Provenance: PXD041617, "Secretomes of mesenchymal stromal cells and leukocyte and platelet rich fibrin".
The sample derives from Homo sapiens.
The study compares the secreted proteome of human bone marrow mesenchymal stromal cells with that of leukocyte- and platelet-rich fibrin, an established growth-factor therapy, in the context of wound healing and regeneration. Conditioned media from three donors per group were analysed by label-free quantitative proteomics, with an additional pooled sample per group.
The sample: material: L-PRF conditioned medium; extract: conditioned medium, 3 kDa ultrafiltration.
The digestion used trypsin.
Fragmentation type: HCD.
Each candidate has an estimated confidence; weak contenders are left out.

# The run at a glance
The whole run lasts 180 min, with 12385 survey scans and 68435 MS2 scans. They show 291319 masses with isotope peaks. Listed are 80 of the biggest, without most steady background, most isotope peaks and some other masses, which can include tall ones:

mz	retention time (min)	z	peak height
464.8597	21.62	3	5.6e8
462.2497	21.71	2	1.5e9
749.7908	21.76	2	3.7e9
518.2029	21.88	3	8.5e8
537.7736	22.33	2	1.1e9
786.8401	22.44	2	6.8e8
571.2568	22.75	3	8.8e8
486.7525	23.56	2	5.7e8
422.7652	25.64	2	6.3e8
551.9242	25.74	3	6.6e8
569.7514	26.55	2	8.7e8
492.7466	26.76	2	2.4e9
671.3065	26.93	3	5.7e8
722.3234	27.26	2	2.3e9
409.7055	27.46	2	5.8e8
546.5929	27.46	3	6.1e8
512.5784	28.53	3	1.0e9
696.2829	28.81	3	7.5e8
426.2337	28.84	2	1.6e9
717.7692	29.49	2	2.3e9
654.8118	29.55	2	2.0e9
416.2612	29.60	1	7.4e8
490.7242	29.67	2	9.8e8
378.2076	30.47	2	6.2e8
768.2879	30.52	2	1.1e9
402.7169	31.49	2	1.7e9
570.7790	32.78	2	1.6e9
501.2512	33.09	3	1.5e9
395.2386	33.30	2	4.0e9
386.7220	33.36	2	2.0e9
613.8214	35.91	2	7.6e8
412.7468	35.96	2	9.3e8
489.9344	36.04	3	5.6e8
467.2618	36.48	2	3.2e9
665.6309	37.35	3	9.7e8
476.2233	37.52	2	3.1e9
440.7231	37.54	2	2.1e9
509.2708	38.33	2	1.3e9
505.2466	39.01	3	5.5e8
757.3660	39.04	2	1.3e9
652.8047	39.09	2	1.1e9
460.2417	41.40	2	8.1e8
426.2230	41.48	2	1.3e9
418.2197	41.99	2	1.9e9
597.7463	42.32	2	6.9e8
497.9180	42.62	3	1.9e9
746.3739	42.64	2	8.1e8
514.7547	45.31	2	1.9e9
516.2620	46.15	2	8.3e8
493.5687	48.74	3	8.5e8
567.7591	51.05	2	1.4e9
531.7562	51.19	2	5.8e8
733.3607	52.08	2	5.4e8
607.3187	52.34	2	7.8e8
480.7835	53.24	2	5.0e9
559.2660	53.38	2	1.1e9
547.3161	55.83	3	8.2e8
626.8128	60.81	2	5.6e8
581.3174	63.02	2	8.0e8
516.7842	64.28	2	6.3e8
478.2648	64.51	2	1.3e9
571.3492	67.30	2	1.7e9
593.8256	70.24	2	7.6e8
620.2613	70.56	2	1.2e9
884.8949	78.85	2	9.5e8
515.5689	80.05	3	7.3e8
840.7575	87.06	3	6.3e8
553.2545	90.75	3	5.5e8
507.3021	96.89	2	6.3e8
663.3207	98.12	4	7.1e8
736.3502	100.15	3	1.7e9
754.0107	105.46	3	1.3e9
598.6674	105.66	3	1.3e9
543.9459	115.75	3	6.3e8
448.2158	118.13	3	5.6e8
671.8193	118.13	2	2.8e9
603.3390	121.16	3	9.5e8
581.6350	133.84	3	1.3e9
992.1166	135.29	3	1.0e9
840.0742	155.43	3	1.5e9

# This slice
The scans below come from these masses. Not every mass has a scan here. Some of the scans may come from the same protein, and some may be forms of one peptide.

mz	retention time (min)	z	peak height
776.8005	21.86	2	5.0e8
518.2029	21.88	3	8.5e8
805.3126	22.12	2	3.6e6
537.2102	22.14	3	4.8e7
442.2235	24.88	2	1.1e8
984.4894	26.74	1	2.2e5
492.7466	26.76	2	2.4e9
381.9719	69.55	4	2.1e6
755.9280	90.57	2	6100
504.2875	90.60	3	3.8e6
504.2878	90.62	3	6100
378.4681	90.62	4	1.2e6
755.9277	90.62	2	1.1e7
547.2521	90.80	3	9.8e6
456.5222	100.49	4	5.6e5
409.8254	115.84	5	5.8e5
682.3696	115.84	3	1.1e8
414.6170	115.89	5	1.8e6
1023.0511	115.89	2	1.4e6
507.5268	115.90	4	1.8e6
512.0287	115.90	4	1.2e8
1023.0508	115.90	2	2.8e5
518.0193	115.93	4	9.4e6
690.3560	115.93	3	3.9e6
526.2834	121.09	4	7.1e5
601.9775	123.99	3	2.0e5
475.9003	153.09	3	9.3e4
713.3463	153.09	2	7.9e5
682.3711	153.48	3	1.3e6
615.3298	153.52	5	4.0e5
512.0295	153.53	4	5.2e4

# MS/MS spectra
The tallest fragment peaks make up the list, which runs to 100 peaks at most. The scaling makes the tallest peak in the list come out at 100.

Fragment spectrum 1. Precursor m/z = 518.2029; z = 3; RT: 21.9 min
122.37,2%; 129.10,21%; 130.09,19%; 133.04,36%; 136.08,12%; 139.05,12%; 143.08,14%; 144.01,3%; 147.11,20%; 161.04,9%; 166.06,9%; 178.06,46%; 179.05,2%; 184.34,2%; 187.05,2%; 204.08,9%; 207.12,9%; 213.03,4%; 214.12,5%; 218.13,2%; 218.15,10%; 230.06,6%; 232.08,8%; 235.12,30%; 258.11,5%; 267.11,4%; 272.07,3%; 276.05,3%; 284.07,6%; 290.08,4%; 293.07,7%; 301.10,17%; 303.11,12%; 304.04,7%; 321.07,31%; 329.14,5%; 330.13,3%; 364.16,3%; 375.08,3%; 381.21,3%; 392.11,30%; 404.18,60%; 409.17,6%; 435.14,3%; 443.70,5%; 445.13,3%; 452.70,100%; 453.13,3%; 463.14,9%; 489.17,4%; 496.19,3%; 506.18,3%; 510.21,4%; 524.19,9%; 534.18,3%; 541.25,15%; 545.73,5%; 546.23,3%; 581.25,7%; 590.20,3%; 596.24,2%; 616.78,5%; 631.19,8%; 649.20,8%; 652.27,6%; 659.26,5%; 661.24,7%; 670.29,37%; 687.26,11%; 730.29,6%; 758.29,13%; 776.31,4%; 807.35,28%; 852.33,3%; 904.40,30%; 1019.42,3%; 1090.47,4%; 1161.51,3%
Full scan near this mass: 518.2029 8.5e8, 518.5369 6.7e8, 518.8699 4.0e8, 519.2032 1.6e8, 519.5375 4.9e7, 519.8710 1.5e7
Peak identities: y1 +K (147.11), y2 +A (218.15), y3 +Y (381.21), y4 +C[Carbamidomethyl] (541.25), y5 +E (670.29), y6 +H (807.35), y6^2 (404.18), y7 +P (904.40), y7^2 (452.70), y8 +D (1019.42), y8^2 (510.21), y9 +A (1090.47), y9^2 (545.73), y10 +A (1161.51), y10^2 (581.25), y11^2 +A (616.78), b2 +C[Carbamidomethyl]C[Carbamidomethyl] (321.07), b3 +A (392.11), b4 +A (463.14), b5 +A (534.18), b6 +D (649.20), y1-H2O (129.10), y1-NH3 (130.09), y5-H2O (652.27), y7-H2O^2 (443.70), b4-H2O (445.13), b6-H2O (631.19), a1 (133.04), a2 (293.07), a5 (506.18), int(AA) (143.08), int(C[Carbamidomethyl]A-CO) (204.08), int(PH-CO) (207.12), int(AAA) (214.12), int(C[Carbamidomethyl]A) (232.08), int(PH) (235.12), int(AAD) (258.11), int(HE) (267.11), int(EC[Carbamidomethyl]-H2O) (272.07), int(EC[Carbamidomethyl]) (290.08), int(C[Carbamidomethyl]AA) (303.11), int(AAAD) (329.14), int(PHE) (364.16), int(PHEC[Carbamidomethyl]) (524.19), int(HEC[Carbamidomethyl]Y) (590.20), int(PHEC[Carbamidomethyl]Y) (687.26), int(PHEC[Carbamidomethyl]YA) (758.29), imm(Y) (136.08)
Likeliest peptide: C[Carbamidomethyl]C[Carbamidomethyl]AAADPHEC[Carbamidomethyl]YAK [very high, 99%]
Source protein: Albumin (ALB, P02768)

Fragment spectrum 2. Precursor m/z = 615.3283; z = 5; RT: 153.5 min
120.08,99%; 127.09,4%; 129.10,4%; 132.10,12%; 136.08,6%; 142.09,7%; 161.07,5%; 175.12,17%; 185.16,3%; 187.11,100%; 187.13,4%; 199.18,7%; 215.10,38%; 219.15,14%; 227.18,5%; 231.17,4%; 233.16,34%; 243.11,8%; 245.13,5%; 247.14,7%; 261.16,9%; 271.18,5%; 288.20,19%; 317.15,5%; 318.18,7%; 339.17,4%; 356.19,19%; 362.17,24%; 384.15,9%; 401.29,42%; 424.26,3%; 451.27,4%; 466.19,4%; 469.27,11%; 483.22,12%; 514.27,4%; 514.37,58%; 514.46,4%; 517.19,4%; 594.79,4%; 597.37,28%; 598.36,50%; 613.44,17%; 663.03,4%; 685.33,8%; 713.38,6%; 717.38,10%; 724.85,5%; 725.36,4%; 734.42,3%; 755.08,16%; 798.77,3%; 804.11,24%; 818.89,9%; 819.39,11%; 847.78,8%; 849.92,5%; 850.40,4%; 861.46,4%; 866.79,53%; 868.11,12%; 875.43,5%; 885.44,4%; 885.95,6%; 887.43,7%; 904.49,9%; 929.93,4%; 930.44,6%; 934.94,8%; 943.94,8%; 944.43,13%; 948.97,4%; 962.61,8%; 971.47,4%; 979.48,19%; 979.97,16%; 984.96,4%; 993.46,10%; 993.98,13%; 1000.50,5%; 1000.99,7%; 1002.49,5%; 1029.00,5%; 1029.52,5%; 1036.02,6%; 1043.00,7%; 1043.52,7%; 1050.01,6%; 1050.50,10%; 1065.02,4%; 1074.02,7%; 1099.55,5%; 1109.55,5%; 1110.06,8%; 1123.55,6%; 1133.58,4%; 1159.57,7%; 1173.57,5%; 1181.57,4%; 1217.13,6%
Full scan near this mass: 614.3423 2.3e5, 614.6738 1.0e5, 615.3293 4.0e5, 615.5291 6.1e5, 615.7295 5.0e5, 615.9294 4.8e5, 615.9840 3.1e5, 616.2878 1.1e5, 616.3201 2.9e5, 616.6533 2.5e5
Peak identities: y1 +R (175.12), y2 +L (288.20), y3 +L (401.29), y4 +L (514.37), y5 +V (613.44), y8 +YSV (962.61), y12^2 (734.42), y16^3 (663.03), y17^3 +Y (717.38), y18^3 +L (755.08), y19^3 +F (804.11), y20^3 +M (847.78), y21^3 +G (866.79), y22^3 +L (904.49), b2 +DV (215.10), b3 +F (362.17), y2-NH3 (271.18), b5-H2O (514.27), a2 (187.11), int(LL-CO) (199.18), int(VF-CO) (219.15), int(LL) (227.18), int(FL-CO) (233.16), int(VF) (247.14), int(FL) (261.16), int(FLG) (318.18), imm(F) (120.08), imm(Y) (136.08)
Likeliest peptide: DVFLGMFLYEYARRHPDYSVVLLLR [very high, 99%]
Source protein: Albumin (ALB, P02768)

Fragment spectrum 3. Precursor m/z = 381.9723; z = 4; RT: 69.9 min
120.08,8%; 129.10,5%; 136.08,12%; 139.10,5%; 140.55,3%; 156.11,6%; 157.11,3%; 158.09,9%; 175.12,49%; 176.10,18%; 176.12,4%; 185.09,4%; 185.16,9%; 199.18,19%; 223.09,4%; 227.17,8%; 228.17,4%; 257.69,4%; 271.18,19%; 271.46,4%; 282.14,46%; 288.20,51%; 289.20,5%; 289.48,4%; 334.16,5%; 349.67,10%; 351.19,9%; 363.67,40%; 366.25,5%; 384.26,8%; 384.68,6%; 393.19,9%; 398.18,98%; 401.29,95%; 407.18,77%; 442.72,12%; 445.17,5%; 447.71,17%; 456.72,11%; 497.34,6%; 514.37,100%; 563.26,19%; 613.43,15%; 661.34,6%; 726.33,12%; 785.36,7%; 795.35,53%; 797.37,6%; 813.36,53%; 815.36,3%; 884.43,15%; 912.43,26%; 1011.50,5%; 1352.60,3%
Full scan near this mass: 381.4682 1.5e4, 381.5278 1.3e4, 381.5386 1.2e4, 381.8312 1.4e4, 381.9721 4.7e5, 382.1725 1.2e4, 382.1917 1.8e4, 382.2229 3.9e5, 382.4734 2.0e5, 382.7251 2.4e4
Peak identities: y1 +R (175.12), y2 +L (288.20), y3 +L (401.29), y4 +L (514.37), y4^2 (257.69), y5 +V (613.43), b2 +RH[Carbamidomethyl] (351.19), b2^2 (176.10), b4 +PD (563.26), b4^2 (282.14), b5 +Y (726.33), b5^2 (363.67), b6 +S (813.36), b6^2 (407.18), b7 +V (912.43), b7^2 (456.72), b8 +V (1011.50), y1-H2O (157.11), y1-NH3 (158.09), y2-NH3 (271.18), y3-NH3 (384.26), b2-NH3 (334.16), b6-H2O (795.35), b6-H2O^2 (398.18), b7-H2O^2 (447.71), a6 (785.36), a7 (884.43), int(LL-CO) (199.18), int(LL) (227.17), imm(Y) (136.08)
Likeliest peptide: RH[Carbamidomethyl]PDYSVVLLLR [very low, 35%] or [Carbamidomethyl]-RHPDYSVVLLLR [very low, 35%]
Source protein: Albumin (ALB, P02768), if the peptide is right

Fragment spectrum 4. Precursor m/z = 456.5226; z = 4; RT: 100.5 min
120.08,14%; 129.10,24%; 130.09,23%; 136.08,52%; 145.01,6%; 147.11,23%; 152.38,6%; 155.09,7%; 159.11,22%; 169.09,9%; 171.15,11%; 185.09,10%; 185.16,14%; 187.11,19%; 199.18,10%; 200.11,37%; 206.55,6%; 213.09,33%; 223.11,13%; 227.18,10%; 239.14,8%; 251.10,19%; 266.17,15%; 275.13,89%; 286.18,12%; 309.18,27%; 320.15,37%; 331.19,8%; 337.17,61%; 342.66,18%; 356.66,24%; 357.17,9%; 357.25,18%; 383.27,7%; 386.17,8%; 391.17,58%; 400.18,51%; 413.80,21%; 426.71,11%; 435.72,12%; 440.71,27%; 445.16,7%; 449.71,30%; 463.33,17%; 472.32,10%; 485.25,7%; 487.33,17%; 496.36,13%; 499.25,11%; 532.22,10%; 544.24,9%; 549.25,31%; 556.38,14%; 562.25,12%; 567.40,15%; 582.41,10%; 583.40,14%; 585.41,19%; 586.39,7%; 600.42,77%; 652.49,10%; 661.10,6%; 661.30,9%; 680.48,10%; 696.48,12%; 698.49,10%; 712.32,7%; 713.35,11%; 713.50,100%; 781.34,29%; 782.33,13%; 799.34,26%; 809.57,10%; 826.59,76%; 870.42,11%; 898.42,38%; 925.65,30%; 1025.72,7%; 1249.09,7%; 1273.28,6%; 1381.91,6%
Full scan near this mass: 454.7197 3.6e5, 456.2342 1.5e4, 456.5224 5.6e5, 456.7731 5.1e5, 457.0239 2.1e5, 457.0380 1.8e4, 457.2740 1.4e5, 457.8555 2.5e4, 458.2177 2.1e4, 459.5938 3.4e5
Peak identities: y1 +K (147.11), y4 +RLA (487.33), y5 +L (600.42), y6 +L (713.50), y6^2 (357.25), y7 +L (826.59), y7^2 (413.80), y8 +V (925.65), y8^2 (463.33), y10^2 +SV (556.38), b1 +[Carbamyl]-R (200.11), b2 +H (337.17), b2^2 (169.09), b4 +PD (549.25), b4^2 (275.13), b5 +Y (712.32), b5^2 (356.66), b6 +S (799.34), b6^2 (400.18), b7 +V (898.42), b7^2 (449.71), b8^2 +V (499.25), y1-H2O (129.10), y1-NH3 (130.09), y5-NH3 (583.40), y6-NH3 (696.48), y7-NH3 (809.57), b2-NH3 (320.15), b4-NH3 (532.22), b6-H2O (781.34), b6-NH3 (782.33), b6-H2O^2 (391.17), b7-H2O^2 (440.71), a2 (309.18), a7 (870.42), int(SV-CO) (159.11), int(PD-CO) (185.09), int(SV) (187.11), int(LL-CO) (199.18), int(PD) (213.09), int(YS-CO) (223.11), int(LL) (227.18), int(YS) (251.10), int(SVV) (286.18), int(LLR) (383.27), int(LLLR) (496.36), int(PDYSV) (562.25), imm(Y) (136.08)
Likeliest peptide: [Carbamyl]-RHPDYSVVLLLRLAK [high, 85%]
Source protein: Albumin (ALB, P02768)

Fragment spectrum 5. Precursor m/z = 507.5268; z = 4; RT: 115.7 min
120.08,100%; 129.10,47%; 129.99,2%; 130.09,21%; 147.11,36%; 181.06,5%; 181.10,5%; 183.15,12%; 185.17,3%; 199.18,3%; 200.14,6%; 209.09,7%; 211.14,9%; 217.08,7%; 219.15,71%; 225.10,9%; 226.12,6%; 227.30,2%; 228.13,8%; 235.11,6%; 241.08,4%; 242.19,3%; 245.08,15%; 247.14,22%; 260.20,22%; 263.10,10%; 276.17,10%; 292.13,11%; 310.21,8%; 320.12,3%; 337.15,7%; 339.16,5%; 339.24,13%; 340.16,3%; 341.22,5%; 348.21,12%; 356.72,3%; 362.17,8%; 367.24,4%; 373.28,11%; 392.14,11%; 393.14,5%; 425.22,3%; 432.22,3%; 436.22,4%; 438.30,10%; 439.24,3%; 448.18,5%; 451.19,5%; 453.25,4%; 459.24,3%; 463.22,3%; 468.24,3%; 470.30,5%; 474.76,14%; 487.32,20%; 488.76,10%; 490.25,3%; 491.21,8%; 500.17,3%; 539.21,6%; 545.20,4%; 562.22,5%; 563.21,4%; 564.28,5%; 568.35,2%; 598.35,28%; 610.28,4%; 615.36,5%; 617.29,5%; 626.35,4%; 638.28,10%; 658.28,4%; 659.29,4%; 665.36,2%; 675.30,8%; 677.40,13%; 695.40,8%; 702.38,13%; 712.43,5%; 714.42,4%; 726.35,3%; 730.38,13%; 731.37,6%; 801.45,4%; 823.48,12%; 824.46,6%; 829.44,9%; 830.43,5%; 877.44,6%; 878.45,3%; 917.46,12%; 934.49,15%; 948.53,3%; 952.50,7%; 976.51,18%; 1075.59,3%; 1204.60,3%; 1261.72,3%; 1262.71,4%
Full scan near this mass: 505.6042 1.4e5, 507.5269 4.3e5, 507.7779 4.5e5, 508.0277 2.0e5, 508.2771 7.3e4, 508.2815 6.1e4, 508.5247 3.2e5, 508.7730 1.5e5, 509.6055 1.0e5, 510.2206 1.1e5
Peak identities: y1 +K (147.11), y2 +I (260.20), y3 +L (373.28), y4 +N (487.32), y6 +PQ (712.43), y6^2 (356.72), y7 +E[Dehydrated] (823.48), y8 +E (952.50), y11 +PLV (1261.72), y12^2 +K (695.40), b2 +VF (247.14), b3 +D (362.17), b4 +E (491.21), b5 +F (638.28), b7^2 +KP (432.22), b8 +L (976.51), b8^2 (488.76), b9 +V (1075.59), b10 +E (1204.60), y1-H2O (129.10), y1-NH3 (130.09), y2-H2O (242.19), y4-NH3 (470.30), y5-NH3 (598.35), y6-NH3^2 (348.21), y8-H2O (934.49), y8-NH3^2 (468.24), y14-H2O^2 (824.46), a2 (219.15), a4 (463.22), a5 (610.28), int(E[Dehydrated]P-CO) (181.10), int(PL-CO) (183.15), int(NL-CO) (200.14), int(E[Dehydrated]P) (209.09), int(PL) (211.14), int(DE-CO) (217.08), int(PQ) (226.12), int(NL) (228.13), int(FD-CO) (235.11), int(EE[Dehydrated]) (241.08), int(DE) (245.08), int(FD) (263.10), int(FK) (276.17), int(PLV) (310.21), int(E[Dehydrated]PQ) (337.15), int(KPL) (339.24), int(PQN) (340.16), int(NLI) (341.22), int(FDE) (392.14), int(KPLV) (438.30), int(E[Dehydrated]PQN) (451.19), int(PQNL) (453.25), int(FDEF) (539.21), imm(F) (120.08)
Likeliest peptide: VFDEFKPLVEE[Dehydrated]PQNLIK [low, 45%] or VFDEFKPLVE[Dehydrated]EPQNLIK [low, 40%]
Source protein: Albumin (ALB, P02768)

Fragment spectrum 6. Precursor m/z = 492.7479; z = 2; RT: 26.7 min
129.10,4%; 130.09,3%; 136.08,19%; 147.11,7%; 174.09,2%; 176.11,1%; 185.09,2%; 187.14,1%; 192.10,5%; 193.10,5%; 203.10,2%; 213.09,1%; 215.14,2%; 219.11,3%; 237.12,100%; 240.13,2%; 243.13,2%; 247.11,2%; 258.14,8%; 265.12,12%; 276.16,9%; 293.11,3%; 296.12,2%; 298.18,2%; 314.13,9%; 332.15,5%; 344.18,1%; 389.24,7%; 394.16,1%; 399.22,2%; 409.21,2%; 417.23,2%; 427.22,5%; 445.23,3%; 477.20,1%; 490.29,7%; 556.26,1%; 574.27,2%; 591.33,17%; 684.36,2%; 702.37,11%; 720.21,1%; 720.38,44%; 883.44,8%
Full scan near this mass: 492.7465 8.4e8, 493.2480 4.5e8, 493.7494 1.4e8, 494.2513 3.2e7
Peak identities: y1 +K (147.11), y2 +E (276.16), y3 +L (389.24), y4 +T (490.29), y5 +T (591.33), y6 +E (720.38), y7 +Y (883.44), b2 +TY (265.12), b3 +E (394.16), y1-H2O (129.10), y1-NH3 (130.09), y2-H2O (258.14), y6-H2O (702.37), b2-H2O (247.11), b4-H2O (477.20), a2 (237.12), int(TT-H2O) (185.09), int(TL-CO) (187.14), int(TT) (203.10), int(TL) (215.14), int(LE) (243.13), int(YE) (293.11), int(ETT-H2O) (314.13), int(ETT) (332.15), int(TLE) (344.18), int(ETTL) (445.23), imm(Y) (136.08)
Likeliest peptide: TYETTLEK [very high, 99%]
Source protein: Albumin (ALB, P02768)

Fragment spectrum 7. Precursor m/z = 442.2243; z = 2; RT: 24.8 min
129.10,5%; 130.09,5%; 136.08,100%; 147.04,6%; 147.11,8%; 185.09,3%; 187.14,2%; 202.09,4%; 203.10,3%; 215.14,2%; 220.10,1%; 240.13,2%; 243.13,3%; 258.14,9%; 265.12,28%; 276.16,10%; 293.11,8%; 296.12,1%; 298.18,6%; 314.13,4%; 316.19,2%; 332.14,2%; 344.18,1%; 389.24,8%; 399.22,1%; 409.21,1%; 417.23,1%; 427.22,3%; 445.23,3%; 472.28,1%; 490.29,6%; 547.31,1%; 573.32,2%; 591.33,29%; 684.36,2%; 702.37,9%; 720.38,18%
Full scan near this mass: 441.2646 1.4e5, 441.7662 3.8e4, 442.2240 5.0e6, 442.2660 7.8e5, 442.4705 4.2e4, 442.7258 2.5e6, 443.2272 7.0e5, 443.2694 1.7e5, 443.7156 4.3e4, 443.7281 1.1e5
Relative to scan 6, the neutral mass is about 101.05 Da lighter. Recurring here: that scan's y1, y2, y3, y4, y5 and y6. Shifted by that mass: scan 6's b3 to 293.11 (b2 here).
Peak identities: y1 +K (147.11), y2 +E (276.16), y3 +L (389.24), y4 +T (490.29), y5 +T (591.33), y6 +E (720.38), b2 +YE (293.11), y1-H2O (129.10), y1-NH3 (130.09), y2-H2O (258.14), y4-H2O (472.28), y5-H2O (573.32), y6-H2O (702.37), a2 (265.12), int(TT-H2O) (185.09), int(TL-CO) (187.14), int(TT) (203.10), int(TL) (215.14), int(LE) (243.13), int(TTL-H2O) (298.18), int(ETT-H2O) (314.13), int(TTL) (316.19), int(ETT) (332.14), int(TLE) (344.18), int(ETTL) (445.23), imm(Y) (136.08)
Likeliest peptide: YETTLEK [very high, 99%]
Source protein: Albumin (ALB, P02768)

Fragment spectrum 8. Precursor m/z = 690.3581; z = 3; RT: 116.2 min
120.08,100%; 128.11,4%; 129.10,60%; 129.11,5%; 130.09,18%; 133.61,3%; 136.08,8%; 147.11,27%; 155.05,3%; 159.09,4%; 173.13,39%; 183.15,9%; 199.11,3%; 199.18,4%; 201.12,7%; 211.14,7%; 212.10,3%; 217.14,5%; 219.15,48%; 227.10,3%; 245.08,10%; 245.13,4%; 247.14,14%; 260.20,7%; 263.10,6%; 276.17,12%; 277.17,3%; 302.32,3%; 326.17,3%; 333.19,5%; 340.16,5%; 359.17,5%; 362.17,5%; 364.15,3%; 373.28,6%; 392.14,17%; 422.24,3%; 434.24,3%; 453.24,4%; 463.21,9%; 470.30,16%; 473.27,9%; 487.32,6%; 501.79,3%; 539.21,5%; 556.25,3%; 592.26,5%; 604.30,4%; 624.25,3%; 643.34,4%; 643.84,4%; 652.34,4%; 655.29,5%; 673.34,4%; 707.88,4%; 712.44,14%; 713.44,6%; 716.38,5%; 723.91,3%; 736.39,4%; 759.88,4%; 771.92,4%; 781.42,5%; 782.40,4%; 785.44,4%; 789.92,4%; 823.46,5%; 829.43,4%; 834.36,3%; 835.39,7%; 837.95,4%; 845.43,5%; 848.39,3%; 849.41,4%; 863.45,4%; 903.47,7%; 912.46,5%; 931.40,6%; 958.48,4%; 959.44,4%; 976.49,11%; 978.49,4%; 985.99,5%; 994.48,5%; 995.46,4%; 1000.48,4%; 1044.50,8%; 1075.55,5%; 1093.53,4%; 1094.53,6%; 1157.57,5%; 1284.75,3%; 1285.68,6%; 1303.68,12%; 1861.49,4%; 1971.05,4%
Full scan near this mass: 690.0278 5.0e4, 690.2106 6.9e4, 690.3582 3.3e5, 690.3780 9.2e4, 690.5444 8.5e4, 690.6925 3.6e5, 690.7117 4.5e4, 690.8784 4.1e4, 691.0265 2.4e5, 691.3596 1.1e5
Peak identities: y1 +K (147.11), y2 +I (260.20), y3 +L (373.28), y4 +N (487.32), y6 +PQ (712.44), y8 +E[Cation:Al]E (994.48), y9 +V (1093.53), y11 +PL (1303.68), y11^2 (652.34), y12^2 +K (716.38), y13^2 +F (789.92), b2 +VF (247.14), b3 +D (362.17), y1-H2O (129.10), y1-NH3 (130.09), y4-NH3 (470.30), y7-H2O (823.46), y9-H2O (1075.55), y11-H2O (1285.68), y11-H2O^2 (643.34), y11-NH3^2 (643.84), y12-NH3^2 (707.88), y13-NH3^2 (781.42), a2 (219.15), int(PL-CO) (183.15), int(EP-CO) (199.11), int(PL) (211.14), int(EP) (227.10), int(DE) (245.08), int(FD) (263.10), int(FK) (276.17), int(PQN) (340.16), int(FDE) (392.14), int(PQNL) (453.24), int(PLVE[Cation:Al]) (463.21), int(FDEF) (539.21), imm(F) (120.08)
Likeliest peptide: VFDEFKPLVEEPQNLIK, carrying an aluminium ion in place of three protons (+23.958 Da) at an undetermined site [high, 90%]
Source protein: Albumin (ALB, P02768)

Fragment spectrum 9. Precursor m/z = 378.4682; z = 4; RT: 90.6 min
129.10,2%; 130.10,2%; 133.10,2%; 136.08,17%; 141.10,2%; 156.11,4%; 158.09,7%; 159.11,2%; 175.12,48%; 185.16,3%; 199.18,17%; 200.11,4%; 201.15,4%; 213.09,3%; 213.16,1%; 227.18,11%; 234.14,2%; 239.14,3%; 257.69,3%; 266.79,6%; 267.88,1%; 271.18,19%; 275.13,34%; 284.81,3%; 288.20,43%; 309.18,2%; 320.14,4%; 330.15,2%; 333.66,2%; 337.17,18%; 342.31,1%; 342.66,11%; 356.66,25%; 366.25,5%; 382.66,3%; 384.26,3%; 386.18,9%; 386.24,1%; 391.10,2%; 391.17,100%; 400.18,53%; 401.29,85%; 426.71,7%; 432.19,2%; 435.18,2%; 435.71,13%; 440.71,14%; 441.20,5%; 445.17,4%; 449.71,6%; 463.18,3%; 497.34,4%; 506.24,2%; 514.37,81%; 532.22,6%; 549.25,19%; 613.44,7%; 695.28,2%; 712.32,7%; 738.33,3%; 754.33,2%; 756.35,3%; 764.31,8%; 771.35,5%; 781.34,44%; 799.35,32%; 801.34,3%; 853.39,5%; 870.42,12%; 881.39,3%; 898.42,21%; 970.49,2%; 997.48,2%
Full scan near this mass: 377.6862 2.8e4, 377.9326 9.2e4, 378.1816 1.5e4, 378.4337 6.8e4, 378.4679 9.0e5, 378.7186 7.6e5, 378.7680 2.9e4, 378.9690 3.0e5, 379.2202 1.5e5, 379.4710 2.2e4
Relative to scan 4, this peptide measures about 312.22 Da lighter. The peaks in common include that scan's b4, b4^2, b5, b5^2, b6, b6^2, b7 and b7^2. Shifted by that mass, divided by the ion's charge: scan 4's y4 to 175.12 (y1 here), y5 to 288.20 (y2 here), y6 to 401.29 (y3 here), y6^2 to 201.15 (y3^2 here), y7 to 514.37 (y4 here).
Peak identities: y1 +R (175.12), y2 +L (288.20), y3 +L (401.29), y3^2 (201.15), y4 +L (514.37), y4^2 (257.69), y5 +V (613.44), b1 +[Carbamyl]-R (200.11), b2 +H (337.17), b4 +PD (549.25), b4^2 (275.13), b5 +Y (712.32), b5^2 (356.66), b6 +S (799.35), b6^2 (400.18), b7 +V (898.42), b7^2 (449.71), b8 +V (997.48), y1-NH3 (158.09), y2-NH3 (271.18), y3-NH3 (384.26), y4-NH3 (497.34), b2-NH3 (320.14), b4-NH3 (532.22), b5-NH3 (695.28), b6-H2O (781.34), b6-H2O^2 (391.17), b7-NH3 (881.39), b7-H2O^2 (440.71), b7-NH3^2 (441.20), a2 (309.18), a6 (771.35), a7 (870.42), int(VL-CO) (185.16), int(LL-CO) (199.18), int(PD) (213.09), int(VL) (213.16), int(LL) (227.18), imm(Y) (136.08)
Likeliest peptide: [Carbamyl]-RHPDYSVVLLLR [high, 85%]
Source protein: Albumin (ALB, P02768)

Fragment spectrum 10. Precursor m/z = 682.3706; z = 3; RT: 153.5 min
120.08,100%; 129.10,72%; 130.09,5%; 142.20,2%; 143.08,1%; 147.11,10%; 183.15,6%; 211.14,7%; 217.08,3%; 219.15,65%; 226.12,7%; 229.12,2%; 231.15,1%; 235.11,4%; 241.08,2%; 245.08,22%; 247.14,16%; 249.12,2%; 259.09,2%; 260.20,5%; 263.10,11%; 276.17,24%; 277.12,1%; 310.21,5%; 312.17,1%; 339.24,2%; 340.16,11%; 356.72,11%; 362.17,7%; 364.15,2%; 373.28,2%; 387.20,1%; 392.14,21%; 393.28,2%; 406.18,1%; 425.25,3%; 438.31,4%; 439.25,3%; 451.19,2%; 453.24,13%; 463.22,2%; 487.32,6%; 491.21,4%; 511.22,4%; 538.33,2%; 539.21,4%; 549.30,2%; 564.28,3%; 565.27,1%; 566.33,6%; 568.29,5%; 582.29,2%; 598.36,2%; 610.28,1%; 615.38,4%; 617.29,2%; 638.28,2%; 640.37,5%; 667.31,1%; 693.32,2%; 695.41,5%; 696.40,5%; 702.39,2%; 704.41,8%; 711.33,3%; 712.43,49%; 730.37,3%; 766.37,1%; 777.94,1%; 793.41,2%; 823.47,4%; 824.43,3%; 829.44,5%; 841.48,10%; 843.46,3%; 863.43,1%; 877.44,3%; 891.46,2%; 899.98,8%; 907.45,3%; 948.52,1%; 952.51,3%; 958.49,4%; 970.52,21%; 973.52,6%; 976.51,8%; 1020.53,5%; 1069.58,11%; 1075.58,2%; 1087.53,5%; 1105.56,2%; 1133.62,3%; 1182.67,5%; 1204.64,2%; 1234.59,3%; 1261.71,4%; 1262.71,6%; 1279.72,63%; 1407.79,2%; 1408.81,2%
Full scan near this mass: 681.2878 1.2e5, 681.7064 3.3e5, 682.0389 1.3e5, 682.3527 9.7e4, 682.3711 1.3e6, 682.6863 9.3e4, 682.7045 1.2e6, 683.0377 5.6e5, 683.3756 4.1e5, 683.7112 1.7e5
Compared with scan 8, the neutral mass is about 23.96 Da lighter. The peaks in common include scan 8's b2, b3, y1, y2, y3, y4 and y6. Moved by the same mass, divided by the ion's charge: that scan's y8 to 970.52, y9 to 1069.58, y11 to 1279.72, y11^2 to 640.37, y12^2 to 704.41.
Peak identities: y1 +K (147.11), y2 +I (260.20), y3 +L (373.28), y4 +N (487.32), y5 +Q (615.38), y6 +P (712.43), y6^2 (356.72), y7 +E (841.48), y8 +E (970.52), y9 +V (1069.58), y10 +L (1182.67), y11 +P (1279.72), y11^2 (640.37), y12^2 +K (704.41), y13^2 +F (777.94), y15^2 +DE (899.98), y16^2 +F (973.52), b2 +VF (247.14), b3 +D (362.17), b4 +E (491.21), b5 +F (638.28), b6 +K (766.37), b7 +P (863.43), b8 +L (976.51), b9 +V (1075.58), y1-H2O (129.10), y1-NH3 (130.09), y5-NH3 (598.36), y6-NH3 (695.41), y7-H2O (823.47), y8-H2O (952.51), y11-H2O (1261.71), y11-NH3 (1262.71), y15-NH3^2 (891.46), a2 (219.15), a4 (463.22), a5 (610.28), a8 (948.52), int(PL-CO) (183.15), int(PL) (211.14), int(PQ) (226.12), int(VE) (229.12), int(FD-CO) (235.11), int(EE-H2O) (241.08), int(DE) (245.08), int(EF-CO) (249.12), int(EE) (259.09), int(FD) (263.10), int(FK) (276.17), int(EF) (277.12), int(PLV) (310.21), int(KPL) (339.24), int(PQN) (340.16), int(FDE) (392.14), int(KPLV) (438.31), int(PLVE) (439.25), int(PQNL) (453.24), int(FDEF) (539.21), int(PQNLI) (566.33), imm(F) (120.08)
Likeliest peptide: VFDEFKPLVEEPQNLIK [very high, 99%]
Source protein: Albumin (ALB, P02768)

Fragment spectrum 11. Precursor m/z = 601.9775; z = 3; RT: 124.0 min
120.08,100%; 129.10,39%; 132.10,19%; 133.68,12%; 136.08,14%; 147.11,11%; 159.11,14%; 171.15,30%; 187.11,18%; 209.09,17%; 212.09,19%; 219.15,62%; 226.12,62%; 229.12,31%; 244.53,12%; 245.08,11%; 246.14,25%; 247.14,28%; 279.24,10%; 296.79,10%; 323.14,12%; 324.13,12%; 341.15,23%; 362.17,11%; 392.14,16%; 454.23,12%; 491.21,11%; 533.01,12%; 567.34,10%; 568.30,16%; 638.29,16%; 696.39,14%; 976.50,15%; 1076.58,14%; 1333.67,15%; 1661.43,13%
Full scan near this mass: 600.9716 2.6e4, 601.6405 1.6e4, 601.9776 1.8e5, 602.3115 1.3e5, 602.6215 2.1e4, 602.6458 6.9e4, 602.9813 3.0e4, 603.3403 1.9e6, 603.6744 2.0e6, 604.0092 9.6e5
Compared with scan 10, the neutral mass is about 241.18 Da lighter. Shared peaks include scan 10's b2, b3, b4, b5 and b8. Moved by the same mass: scan 10's y3 to 132.10 (y1 here), y4 to 246.14 (y2 here).
Peak identities: y1 +L (132.10), y2 +N (246.14), b2 +VF (247.14), b3 +D (362.17), b4 +E (491.21), b5 +F (638.29), b8 +KPL (976.50), b11 +VEE (1333.67), y2-NH3 (229.12), y4-NH3 (454.23), a2 (219.15), int(PQ) (226.12), int(DE) (245.08), int(FDE) (392.14), imm(F) (120.08)
Likeliest peptide: VFDEFKPLVEEPQNL [very high, 99%]
Source protein: Albumin (ALB, P02768)

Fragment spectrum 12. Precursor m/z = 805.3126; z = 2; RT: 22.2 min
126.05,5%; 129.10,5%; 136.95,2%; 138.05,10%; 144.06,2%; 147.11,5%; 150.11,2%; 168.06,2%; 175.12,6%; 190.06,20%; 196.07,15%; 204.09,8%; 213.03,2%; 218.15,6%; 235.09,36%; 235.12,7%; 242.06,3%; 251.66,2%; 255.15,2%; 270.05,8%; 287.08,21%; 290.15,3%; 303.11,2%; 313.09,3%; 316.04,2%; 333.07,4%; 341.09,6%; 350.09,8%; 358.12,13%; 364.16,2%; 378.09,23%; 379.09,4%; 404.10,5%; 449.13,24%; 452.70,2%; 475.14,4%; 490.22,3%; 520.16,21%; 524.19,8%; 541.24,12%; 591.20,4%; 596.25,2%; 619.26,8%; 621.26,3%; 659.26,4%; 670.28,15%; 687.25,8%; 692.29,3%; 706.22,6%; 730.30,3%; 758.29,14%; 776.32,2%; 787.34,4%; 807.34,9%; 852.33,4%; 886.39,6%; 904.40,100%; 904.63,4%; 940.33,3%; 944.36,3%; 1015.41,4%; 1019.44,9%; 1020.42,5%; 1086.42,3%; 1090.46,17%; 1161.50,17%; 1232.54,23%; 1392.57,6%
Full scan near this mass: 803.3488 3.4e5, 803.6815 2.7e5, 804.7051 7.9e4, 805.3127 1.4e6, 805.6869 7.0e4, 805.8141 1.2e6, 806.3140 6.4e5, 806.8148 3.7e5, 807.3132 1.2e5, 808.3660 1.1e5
Compared with scan 1, the neutral mass is about 57.02 Da heavier. Recurring here: scan 1's y4, y5, y6, y7, y7^2, y8, y9 and y10. Moved by the same mass: scan 1's b2 to 378.09, b3 to 449.13, b4 to 520.16, b5 to 591.20, b6 to 706.22.
Peak identities: y1 +K (147.11), y2 +A (218.15), y4 +C[Carbamidomethyl]Y (541.24), y5 +E (670.28), y6 +H (807.34), y7 +P (904.40), y7^2 (452.70), y8 +D (1019.44), y9 +A (1090.46), y10 +A (1161.50), y11 +A (1232.54), y12 +C[Carbamidomethyl] (1392.57), b2 +[Carbamidomethyl]-C[Carbamidomethyl]C[Carbamidomethyl] (378.09), b3 +A (449.13), b4 +A (520.16), b5 +A (591.20), b6 +D (706.22), b8 +PH (940.33), y1-H2O (129.10), y7-H2O (886.39), a1 (190.06), a2 (350.09), int(PH) (235.12), int(C[Carbamidomethyl]AA) (303.11), int(PHEC[Carbamidomethyl]) (524.19), int(PHEC[Carbamidomethyl]Y) (687.25), int(PHEC[Carbamidomethyl]YA) (758.29)
Likeliest peptide: [Carbamidomethyl]-C[Carbamidomethyl]C[Carbamidomethyl]AAADPHEC[Carbamidomethyl]YAK [high, 90%]
Source protein: Albumin (ALB, P02768)

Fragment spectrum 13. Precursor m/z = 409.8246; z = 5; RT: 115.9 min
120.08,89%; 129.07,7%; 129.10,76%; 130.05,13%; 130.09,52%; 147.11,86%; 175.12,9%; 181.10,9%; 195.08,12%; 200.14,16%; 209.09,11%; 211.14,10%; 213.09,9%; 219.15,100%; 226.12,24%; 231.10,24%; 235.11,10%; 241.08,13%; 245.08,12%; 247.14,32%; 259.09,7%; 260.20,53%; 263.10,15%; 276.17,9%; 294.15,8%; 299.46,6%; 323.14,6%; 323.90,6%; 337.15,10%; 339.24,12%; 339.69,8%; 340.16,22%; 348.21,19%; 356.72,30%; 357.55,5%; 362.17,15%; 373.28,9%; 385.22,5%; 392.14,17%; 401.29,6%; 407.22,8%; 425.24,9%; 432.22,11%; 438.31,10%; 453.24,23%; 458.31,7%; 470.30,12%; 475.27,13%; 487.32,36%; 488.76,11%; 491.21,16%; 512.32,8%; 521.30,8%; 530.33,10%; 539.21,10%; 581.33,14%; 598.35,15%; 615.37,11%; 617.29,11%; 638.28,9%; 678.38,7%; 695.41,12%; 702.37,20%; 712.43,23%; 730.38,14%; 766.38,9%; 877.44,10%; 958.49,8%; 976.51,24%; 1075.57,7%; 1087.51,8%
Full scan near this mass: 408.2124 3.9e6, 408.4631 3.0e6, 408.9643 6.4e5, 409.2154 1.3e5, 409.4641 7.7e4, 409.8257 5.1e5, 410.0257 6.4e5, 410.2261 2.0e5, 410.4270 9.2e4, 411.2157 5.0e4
The same neutral mass as scan 10, in a different charge state, but 38 min earlier. Recurring here: scan 10's b8, b9, y1, y2, y3, y4, y6 and y6^2.
Peak identities: y1 +K (147.11), y2 +I (260.20), y3 +L (373.28), y4 +N (487.32), y6 +PQ (712.43), y6^2 (356.72), b2 +VF (247.14), b3 +D (362.17), b4 +E (491.21), b5 +F (638.28), b6 +K (766.38), b7^2 +P (432.22), b8 +L (976.51), b8^2 (488.76), b9 +V (1075.57), y1-H2O (129.10), y1-NH3 (130.09), y4-NH3 (470.30), y5-NH3 (598.35), y6-NH3 (695.41), y6-NH3^2 (348.21), b8-H2O (958.49), a2 (219.15), int(PL) (211.14), int(PQ) (226.12), int(EE-CO) (231.10), int(FD-CO) (235.11), int(EE-H2O) (241.08), int(DE) (245.08), int(EE) (259.09), int(FD) (263.10), int(FK) (276.17), int(KPL) (339.24), int(PQN) (340.16), int(FDE) (392.14), int(KPLV) (438.31), int(PQNL) (453.24), int(FDEF) (539.21), imm(F) (120.08)
Likeliest peptide: VFDEFKPLVEEPQNLIK [very high, 99%]
Source protein: Albumin (ALB, P02768)

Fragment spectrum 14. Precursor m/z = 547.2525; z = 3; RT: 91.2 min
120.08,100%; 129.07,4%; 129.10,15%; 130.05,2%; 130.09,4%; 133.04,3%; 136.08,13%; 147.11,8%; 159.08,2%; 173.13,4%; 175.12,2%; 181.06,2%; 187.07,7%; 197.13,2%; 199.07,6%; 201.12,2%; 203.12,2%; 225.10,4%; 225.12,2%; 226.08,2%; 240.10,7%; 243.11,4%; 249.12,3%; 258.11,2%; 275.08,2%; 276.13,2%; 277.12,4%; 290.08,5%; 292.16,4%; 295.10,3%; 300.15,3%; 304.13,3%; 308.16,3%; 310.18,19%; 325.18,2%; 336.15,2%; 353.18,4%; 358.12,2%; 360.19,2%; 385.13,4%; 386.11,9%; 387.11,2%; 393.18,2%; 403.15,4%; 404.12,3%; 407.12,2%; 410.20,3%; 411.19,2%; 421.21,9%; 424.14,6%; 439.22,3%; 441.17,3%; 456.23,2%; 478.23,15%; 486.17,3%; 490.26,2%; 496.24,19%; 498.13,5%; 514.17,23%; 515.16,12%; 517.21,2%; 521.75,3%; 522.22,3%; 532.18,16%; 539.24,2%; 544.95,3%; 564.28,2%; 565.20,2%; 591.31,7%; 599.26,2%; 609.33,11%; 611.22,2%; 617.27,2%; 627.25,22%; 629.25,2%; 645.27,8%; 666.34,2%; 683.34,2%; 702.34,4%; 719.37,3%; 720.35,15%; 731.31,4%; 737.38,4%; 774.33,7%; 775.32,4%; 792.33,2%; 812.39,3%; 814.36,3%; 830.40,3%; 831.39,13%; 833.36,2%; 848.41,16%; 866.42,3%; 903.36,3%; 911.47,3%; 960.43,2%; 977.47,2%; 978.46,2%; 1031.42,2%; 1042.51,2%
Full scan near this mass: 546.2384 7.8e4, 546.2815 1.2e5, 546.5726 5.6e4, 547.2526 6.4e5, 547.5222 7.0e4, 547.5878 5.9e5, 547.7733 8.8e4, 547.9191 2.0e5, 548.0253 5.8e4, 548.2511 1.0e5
Peak identities: y1 +K (147.11), y2 +Y (310.18), y3 +E (439.22), y4 +G (496.24), y5 +L (609.33), y6 +Q (737.38), y7 +E[Dehydrated] (848.41), b2 +QN (243.11), b4 +C[Carbamidomethyl]E (532.18), b5 +L (645.27), b6 +F (792.33), b7 +E[Dehydrated] (903.36), b8 +Q (1031.42), y1-H2O (129.10), y1-NH3 (130.09), y2-H2O (292.16), y3-H2O (421.21), y4-H2O (478.23), y5-H2O (591.31), y6-H2O (719.37), y6-NH3 (720.35), y6-H2O^2 (360.19), y7-H2O (830.40), y7-NH3 (831.39), y8-H2O (977.47), y8-NH3 (978.46), b2-H2O (225.10), b2-NH3 (226.08), b3-H2O (385.13), b3-NH3 (386.11), b4-H2O (514.17), b4-NH3 (515.16), b5-H2O (627.25), b6-H2O (774.33), a5 (617.27), int(GE-CO) (159.08), int(GE) (187.07), int(E[Dehydrated]Q) (240.10), int(NC[Carbamidomethyl]) (275.08), int(C[Carbamidomethyl]E) (290.08), int(LGE) (300.15), int(E[Dehydrated]QL) (353.18), int(NC[Carbamidomethyl]E) (404.12), int(E[Dehydrated]QLG) (410.20), int(NC[Carbamidomethyl]EL) (517.21), imm(F) (120.08), imm(C(cam)) (133.04), imm(Y) (136.08)
Likeliest peptide: QNC[Carbamidomethyl]ELFE[Dehydrated]QLGEYK [high, 85%]
Source protein: Albumin (ALB, P02768)

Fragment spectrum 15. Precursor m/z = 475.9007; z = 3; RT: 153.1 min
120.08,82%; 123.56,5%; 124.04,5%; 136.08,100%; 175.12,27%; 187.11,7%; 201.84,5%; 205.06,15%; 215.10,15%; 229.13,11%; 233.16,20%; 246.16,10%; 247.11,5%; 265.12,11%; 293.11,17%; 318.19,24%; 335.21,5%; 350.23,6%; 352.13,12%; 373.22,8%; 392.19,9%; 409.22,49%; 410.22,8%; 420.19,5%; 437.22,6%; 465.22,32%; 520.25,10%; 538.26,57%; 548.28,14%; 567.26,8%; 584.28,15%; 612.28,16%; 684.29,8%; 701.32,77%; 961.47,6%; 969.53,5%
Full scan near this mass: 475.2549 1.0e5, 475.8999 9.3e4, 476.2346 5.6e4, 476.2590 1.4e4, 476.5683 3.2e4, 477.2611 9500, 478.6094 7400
Peak identities: y1 +R (175.12), y2 +A (246.16), y3 +Y (409.22), y4 +E (538.26), y5 +Y (701.32), y7 +FL (961.47), b4 (465.22), b5 +F (612.28), y2-NH3 (229.13), y3-NH3 (392.19), y4-H2O (520.25), y5-NH3 (684.29), b5-CH4SO (548.28), a2 (233.16), a4 (437.22), a5 (584.28), int(GM[Oxidation]) (205.06), int(YE-CO) (265.12), int(YE) (293.11), int(GM[Oxidation]F) (352.13), imm(F) (120.08), imm(Y) (136.08)
Likeliest peptide: FLGM[Oxidation]FLYEYAR [very high, 99%]
Source protein: Albumin (ALB, P02768)

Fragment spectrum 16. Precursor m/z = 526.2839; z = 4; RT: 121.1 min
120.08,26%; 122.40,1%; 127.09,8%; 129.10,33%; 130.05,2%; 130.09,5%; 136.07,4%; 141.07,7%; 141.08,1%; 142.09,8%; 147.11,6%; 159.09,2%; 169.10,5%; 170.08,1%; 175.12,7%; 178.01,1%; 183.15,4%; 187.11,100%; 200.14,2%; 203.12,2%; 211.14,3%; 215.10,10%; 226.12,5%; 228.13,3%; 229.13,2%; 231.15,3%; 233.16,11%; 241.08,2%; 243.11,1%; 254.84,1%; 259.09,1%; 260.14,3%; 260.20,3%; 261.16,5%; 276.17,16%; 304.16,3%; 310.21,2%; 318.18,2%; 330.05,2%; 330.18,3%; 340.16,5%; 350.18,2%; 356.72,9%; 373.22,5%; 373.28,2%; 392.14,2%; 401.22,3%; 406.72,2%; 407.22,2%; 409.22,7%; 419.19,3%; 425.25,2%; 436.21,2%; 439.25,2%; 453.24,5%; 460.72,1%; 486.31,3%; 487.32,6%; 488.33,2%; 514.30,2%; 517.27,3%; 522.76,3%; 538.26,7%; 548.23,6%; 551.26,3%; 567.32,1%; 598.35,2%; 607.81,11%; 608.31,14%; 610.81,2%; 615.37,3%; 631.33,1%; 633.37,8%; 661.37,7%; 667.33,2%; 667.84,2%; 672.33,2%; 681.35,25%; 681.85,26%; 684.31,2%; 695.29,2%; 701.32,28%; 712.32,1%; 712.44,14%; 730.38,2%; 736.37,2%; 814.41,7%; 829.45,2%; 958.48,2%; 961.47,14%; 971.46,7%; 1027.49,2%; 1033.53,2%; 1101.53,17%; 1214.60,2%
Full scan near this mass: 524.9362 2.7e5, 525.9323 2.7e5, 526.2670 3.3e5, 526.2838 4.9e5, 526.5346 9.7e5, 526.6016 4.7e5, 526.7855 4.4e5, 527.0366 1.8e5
Compared with scan 10, the neutral mass is about 57.02 Da heavier. The peaks in common include scan 10's y1, y2, y3, y4, y5, y6 and y6^2. Moved by the same mass: scan 10's b2 to 304.16, b3 to 419.19, b4 to 548.23, b5 to 695.29, b8 to 1033.53.
Peak identities: y1 +K (147.11), y2 +I (260.20), y3 +L (373.28), y4 +N (487.32), y5 +Q (615.37), y6 +P (712.44), y6^2 (356.72), b2 +[Carbamidomethyl]-VF (304.16), b3 +D (419.19), b4 +E (548.23), b5 +F (695.29), b7^2 +KP (460.72), b8 +L (1033.53), b8^2 (517.27), b10^2 +VE (631.33), y1-NH3 (130.09), y5-NH3 (598.35), a1 (129.10), a2 (276.17), int(PLV) (310.21), int(PQN) (340.16), int(FKP) (373.22), int(FDE) (392.14), int(PLVE) (439.25), int(PQNL) (453.24), imm(F) (120.08)
Likeliest peptide: [Carbamidomethyl]-VFDEFKPLVEEPQNLIK [moderate, 70%]
Source protein: Albumin (ALB, P02768), if the peptide is right

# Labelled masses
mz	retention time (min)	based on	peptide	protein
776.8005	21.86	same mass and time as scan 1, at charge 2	C[Carbamidomethyl]C[Carbamidomethyl]AAADPHEC[Carbamidomethyl]YAK	ALB
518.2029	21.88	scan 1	C[Carbamidomethyl]C[Carbamidomethyl]AAADPHEC[Carbamidomethyl]YAK	ALB
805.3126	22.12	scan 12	[Carbamidomethyl]-C[Carbamidomethyl]C[Carbamidomethyl]AAADPHEC[Carbamidomethyl]YAK	ALB
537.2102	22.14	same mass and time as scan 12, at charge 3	[Carbamidomethyl]-C[Carbamidomethyl]C[Carbamidomethyl]AAADPHEC[Carbamidomethyl]YAK	ALB
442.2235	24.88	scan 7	YETTLEK	ALB
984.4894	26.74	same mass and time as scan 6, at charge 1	TYETTLEK	ALB
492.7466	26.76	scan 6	TYETTLEK	ALB
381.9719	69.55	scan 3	RH[Carbamidomethyl]PDYSVVLLLR (only a guess)	ALB, if the peptide is right
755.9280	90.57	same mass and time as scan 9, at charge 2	[Carbamyl]-RHPDYSVVLLLR	ALB
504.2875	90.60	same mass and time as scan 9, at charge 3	[Carbamyl]-RHPDYSVVLLLR	ALB
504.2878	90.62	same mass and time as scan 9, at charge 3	[Carbamyl]-RHPDYSVVLLLR	ALB
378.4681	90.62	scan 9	[Carbamyl]-RHPDYSVVLLLR	ALB
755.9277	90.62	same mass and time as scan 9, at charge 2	[Carbamyl]-RHPDYSVVLLLR	ALB
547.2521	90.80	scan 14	QNC[Carbamidomethyl]ELFE[Dehydrated]QLGEYK	ALB
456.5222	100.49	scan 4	[Carbamyl]-RHPDYSVVLLLRLAK	ALB
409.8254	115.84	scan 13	VFDEFKPLVEEPQNLIK	ALB
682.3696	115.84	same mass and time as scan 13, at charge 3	VFDEFKPLVEEPQNLIK	ALB
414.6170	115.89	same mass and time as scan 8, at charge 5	VFDEFKPLVEEPQNLIK + an aluminium ion in place of three protons (+23.958 Da) (site open)	ALB
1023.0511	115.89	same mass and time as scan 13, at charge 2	VFDEFKPLVEEPQNLIK	ALB
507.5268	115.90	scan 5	VFDEFKPLVEE[Dehydrated]PQNLIK (site uncertain)	ALB
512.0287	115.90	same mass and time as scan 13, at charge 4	VFDEFKPLVEEPQNLIK	ALB
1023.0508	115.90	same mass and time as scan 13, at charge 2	VFDEFKPLVEEPQNLIK	ALB
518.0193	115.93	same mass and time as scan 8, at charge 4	VFDEFKPLVEEPQNLIK, carrying an aluminium ion in place of three protons (+23.958 Da) at an undetermined site	ALB
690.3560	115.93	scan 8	VFDEFKPLVEEPQNLIK plus an aluminium ion in place of three protons (+23.958 Da), site not determined	ALB
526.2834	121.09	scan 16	[Carbamidomethyl]-VFDEFKPLVEEPQNLIK (uncertain)	ALB, if the peptide is right
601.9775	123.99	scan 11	VFDEFKPLVEEPQNL	ALB
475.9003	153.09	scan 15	FLGM[Oxidation]FLYEYAR	ALB
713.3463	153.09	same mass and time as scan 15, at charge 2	FLGM[Oxidation]FLYEYAR	ALB
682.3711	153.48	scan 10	VFDEFKPLVEEPQNLIK	ALB
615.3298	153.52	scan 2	DVFLGMFLYEYARRHPDYSVVLLLR	ALB
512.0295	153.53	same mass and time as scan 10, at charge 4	VFDEFKPLVEEPQNLIK	ALB

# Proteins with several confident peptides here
- Scans 1, 2, 4, 5, 6, 7, 8, 9, 10, 11, 12, 13, 14 and 15: 10 peptides of Albumin (ALB, P02768). These scans cover residues 348-426 of its 609 residues. Scans 3 and 16 may belong here too.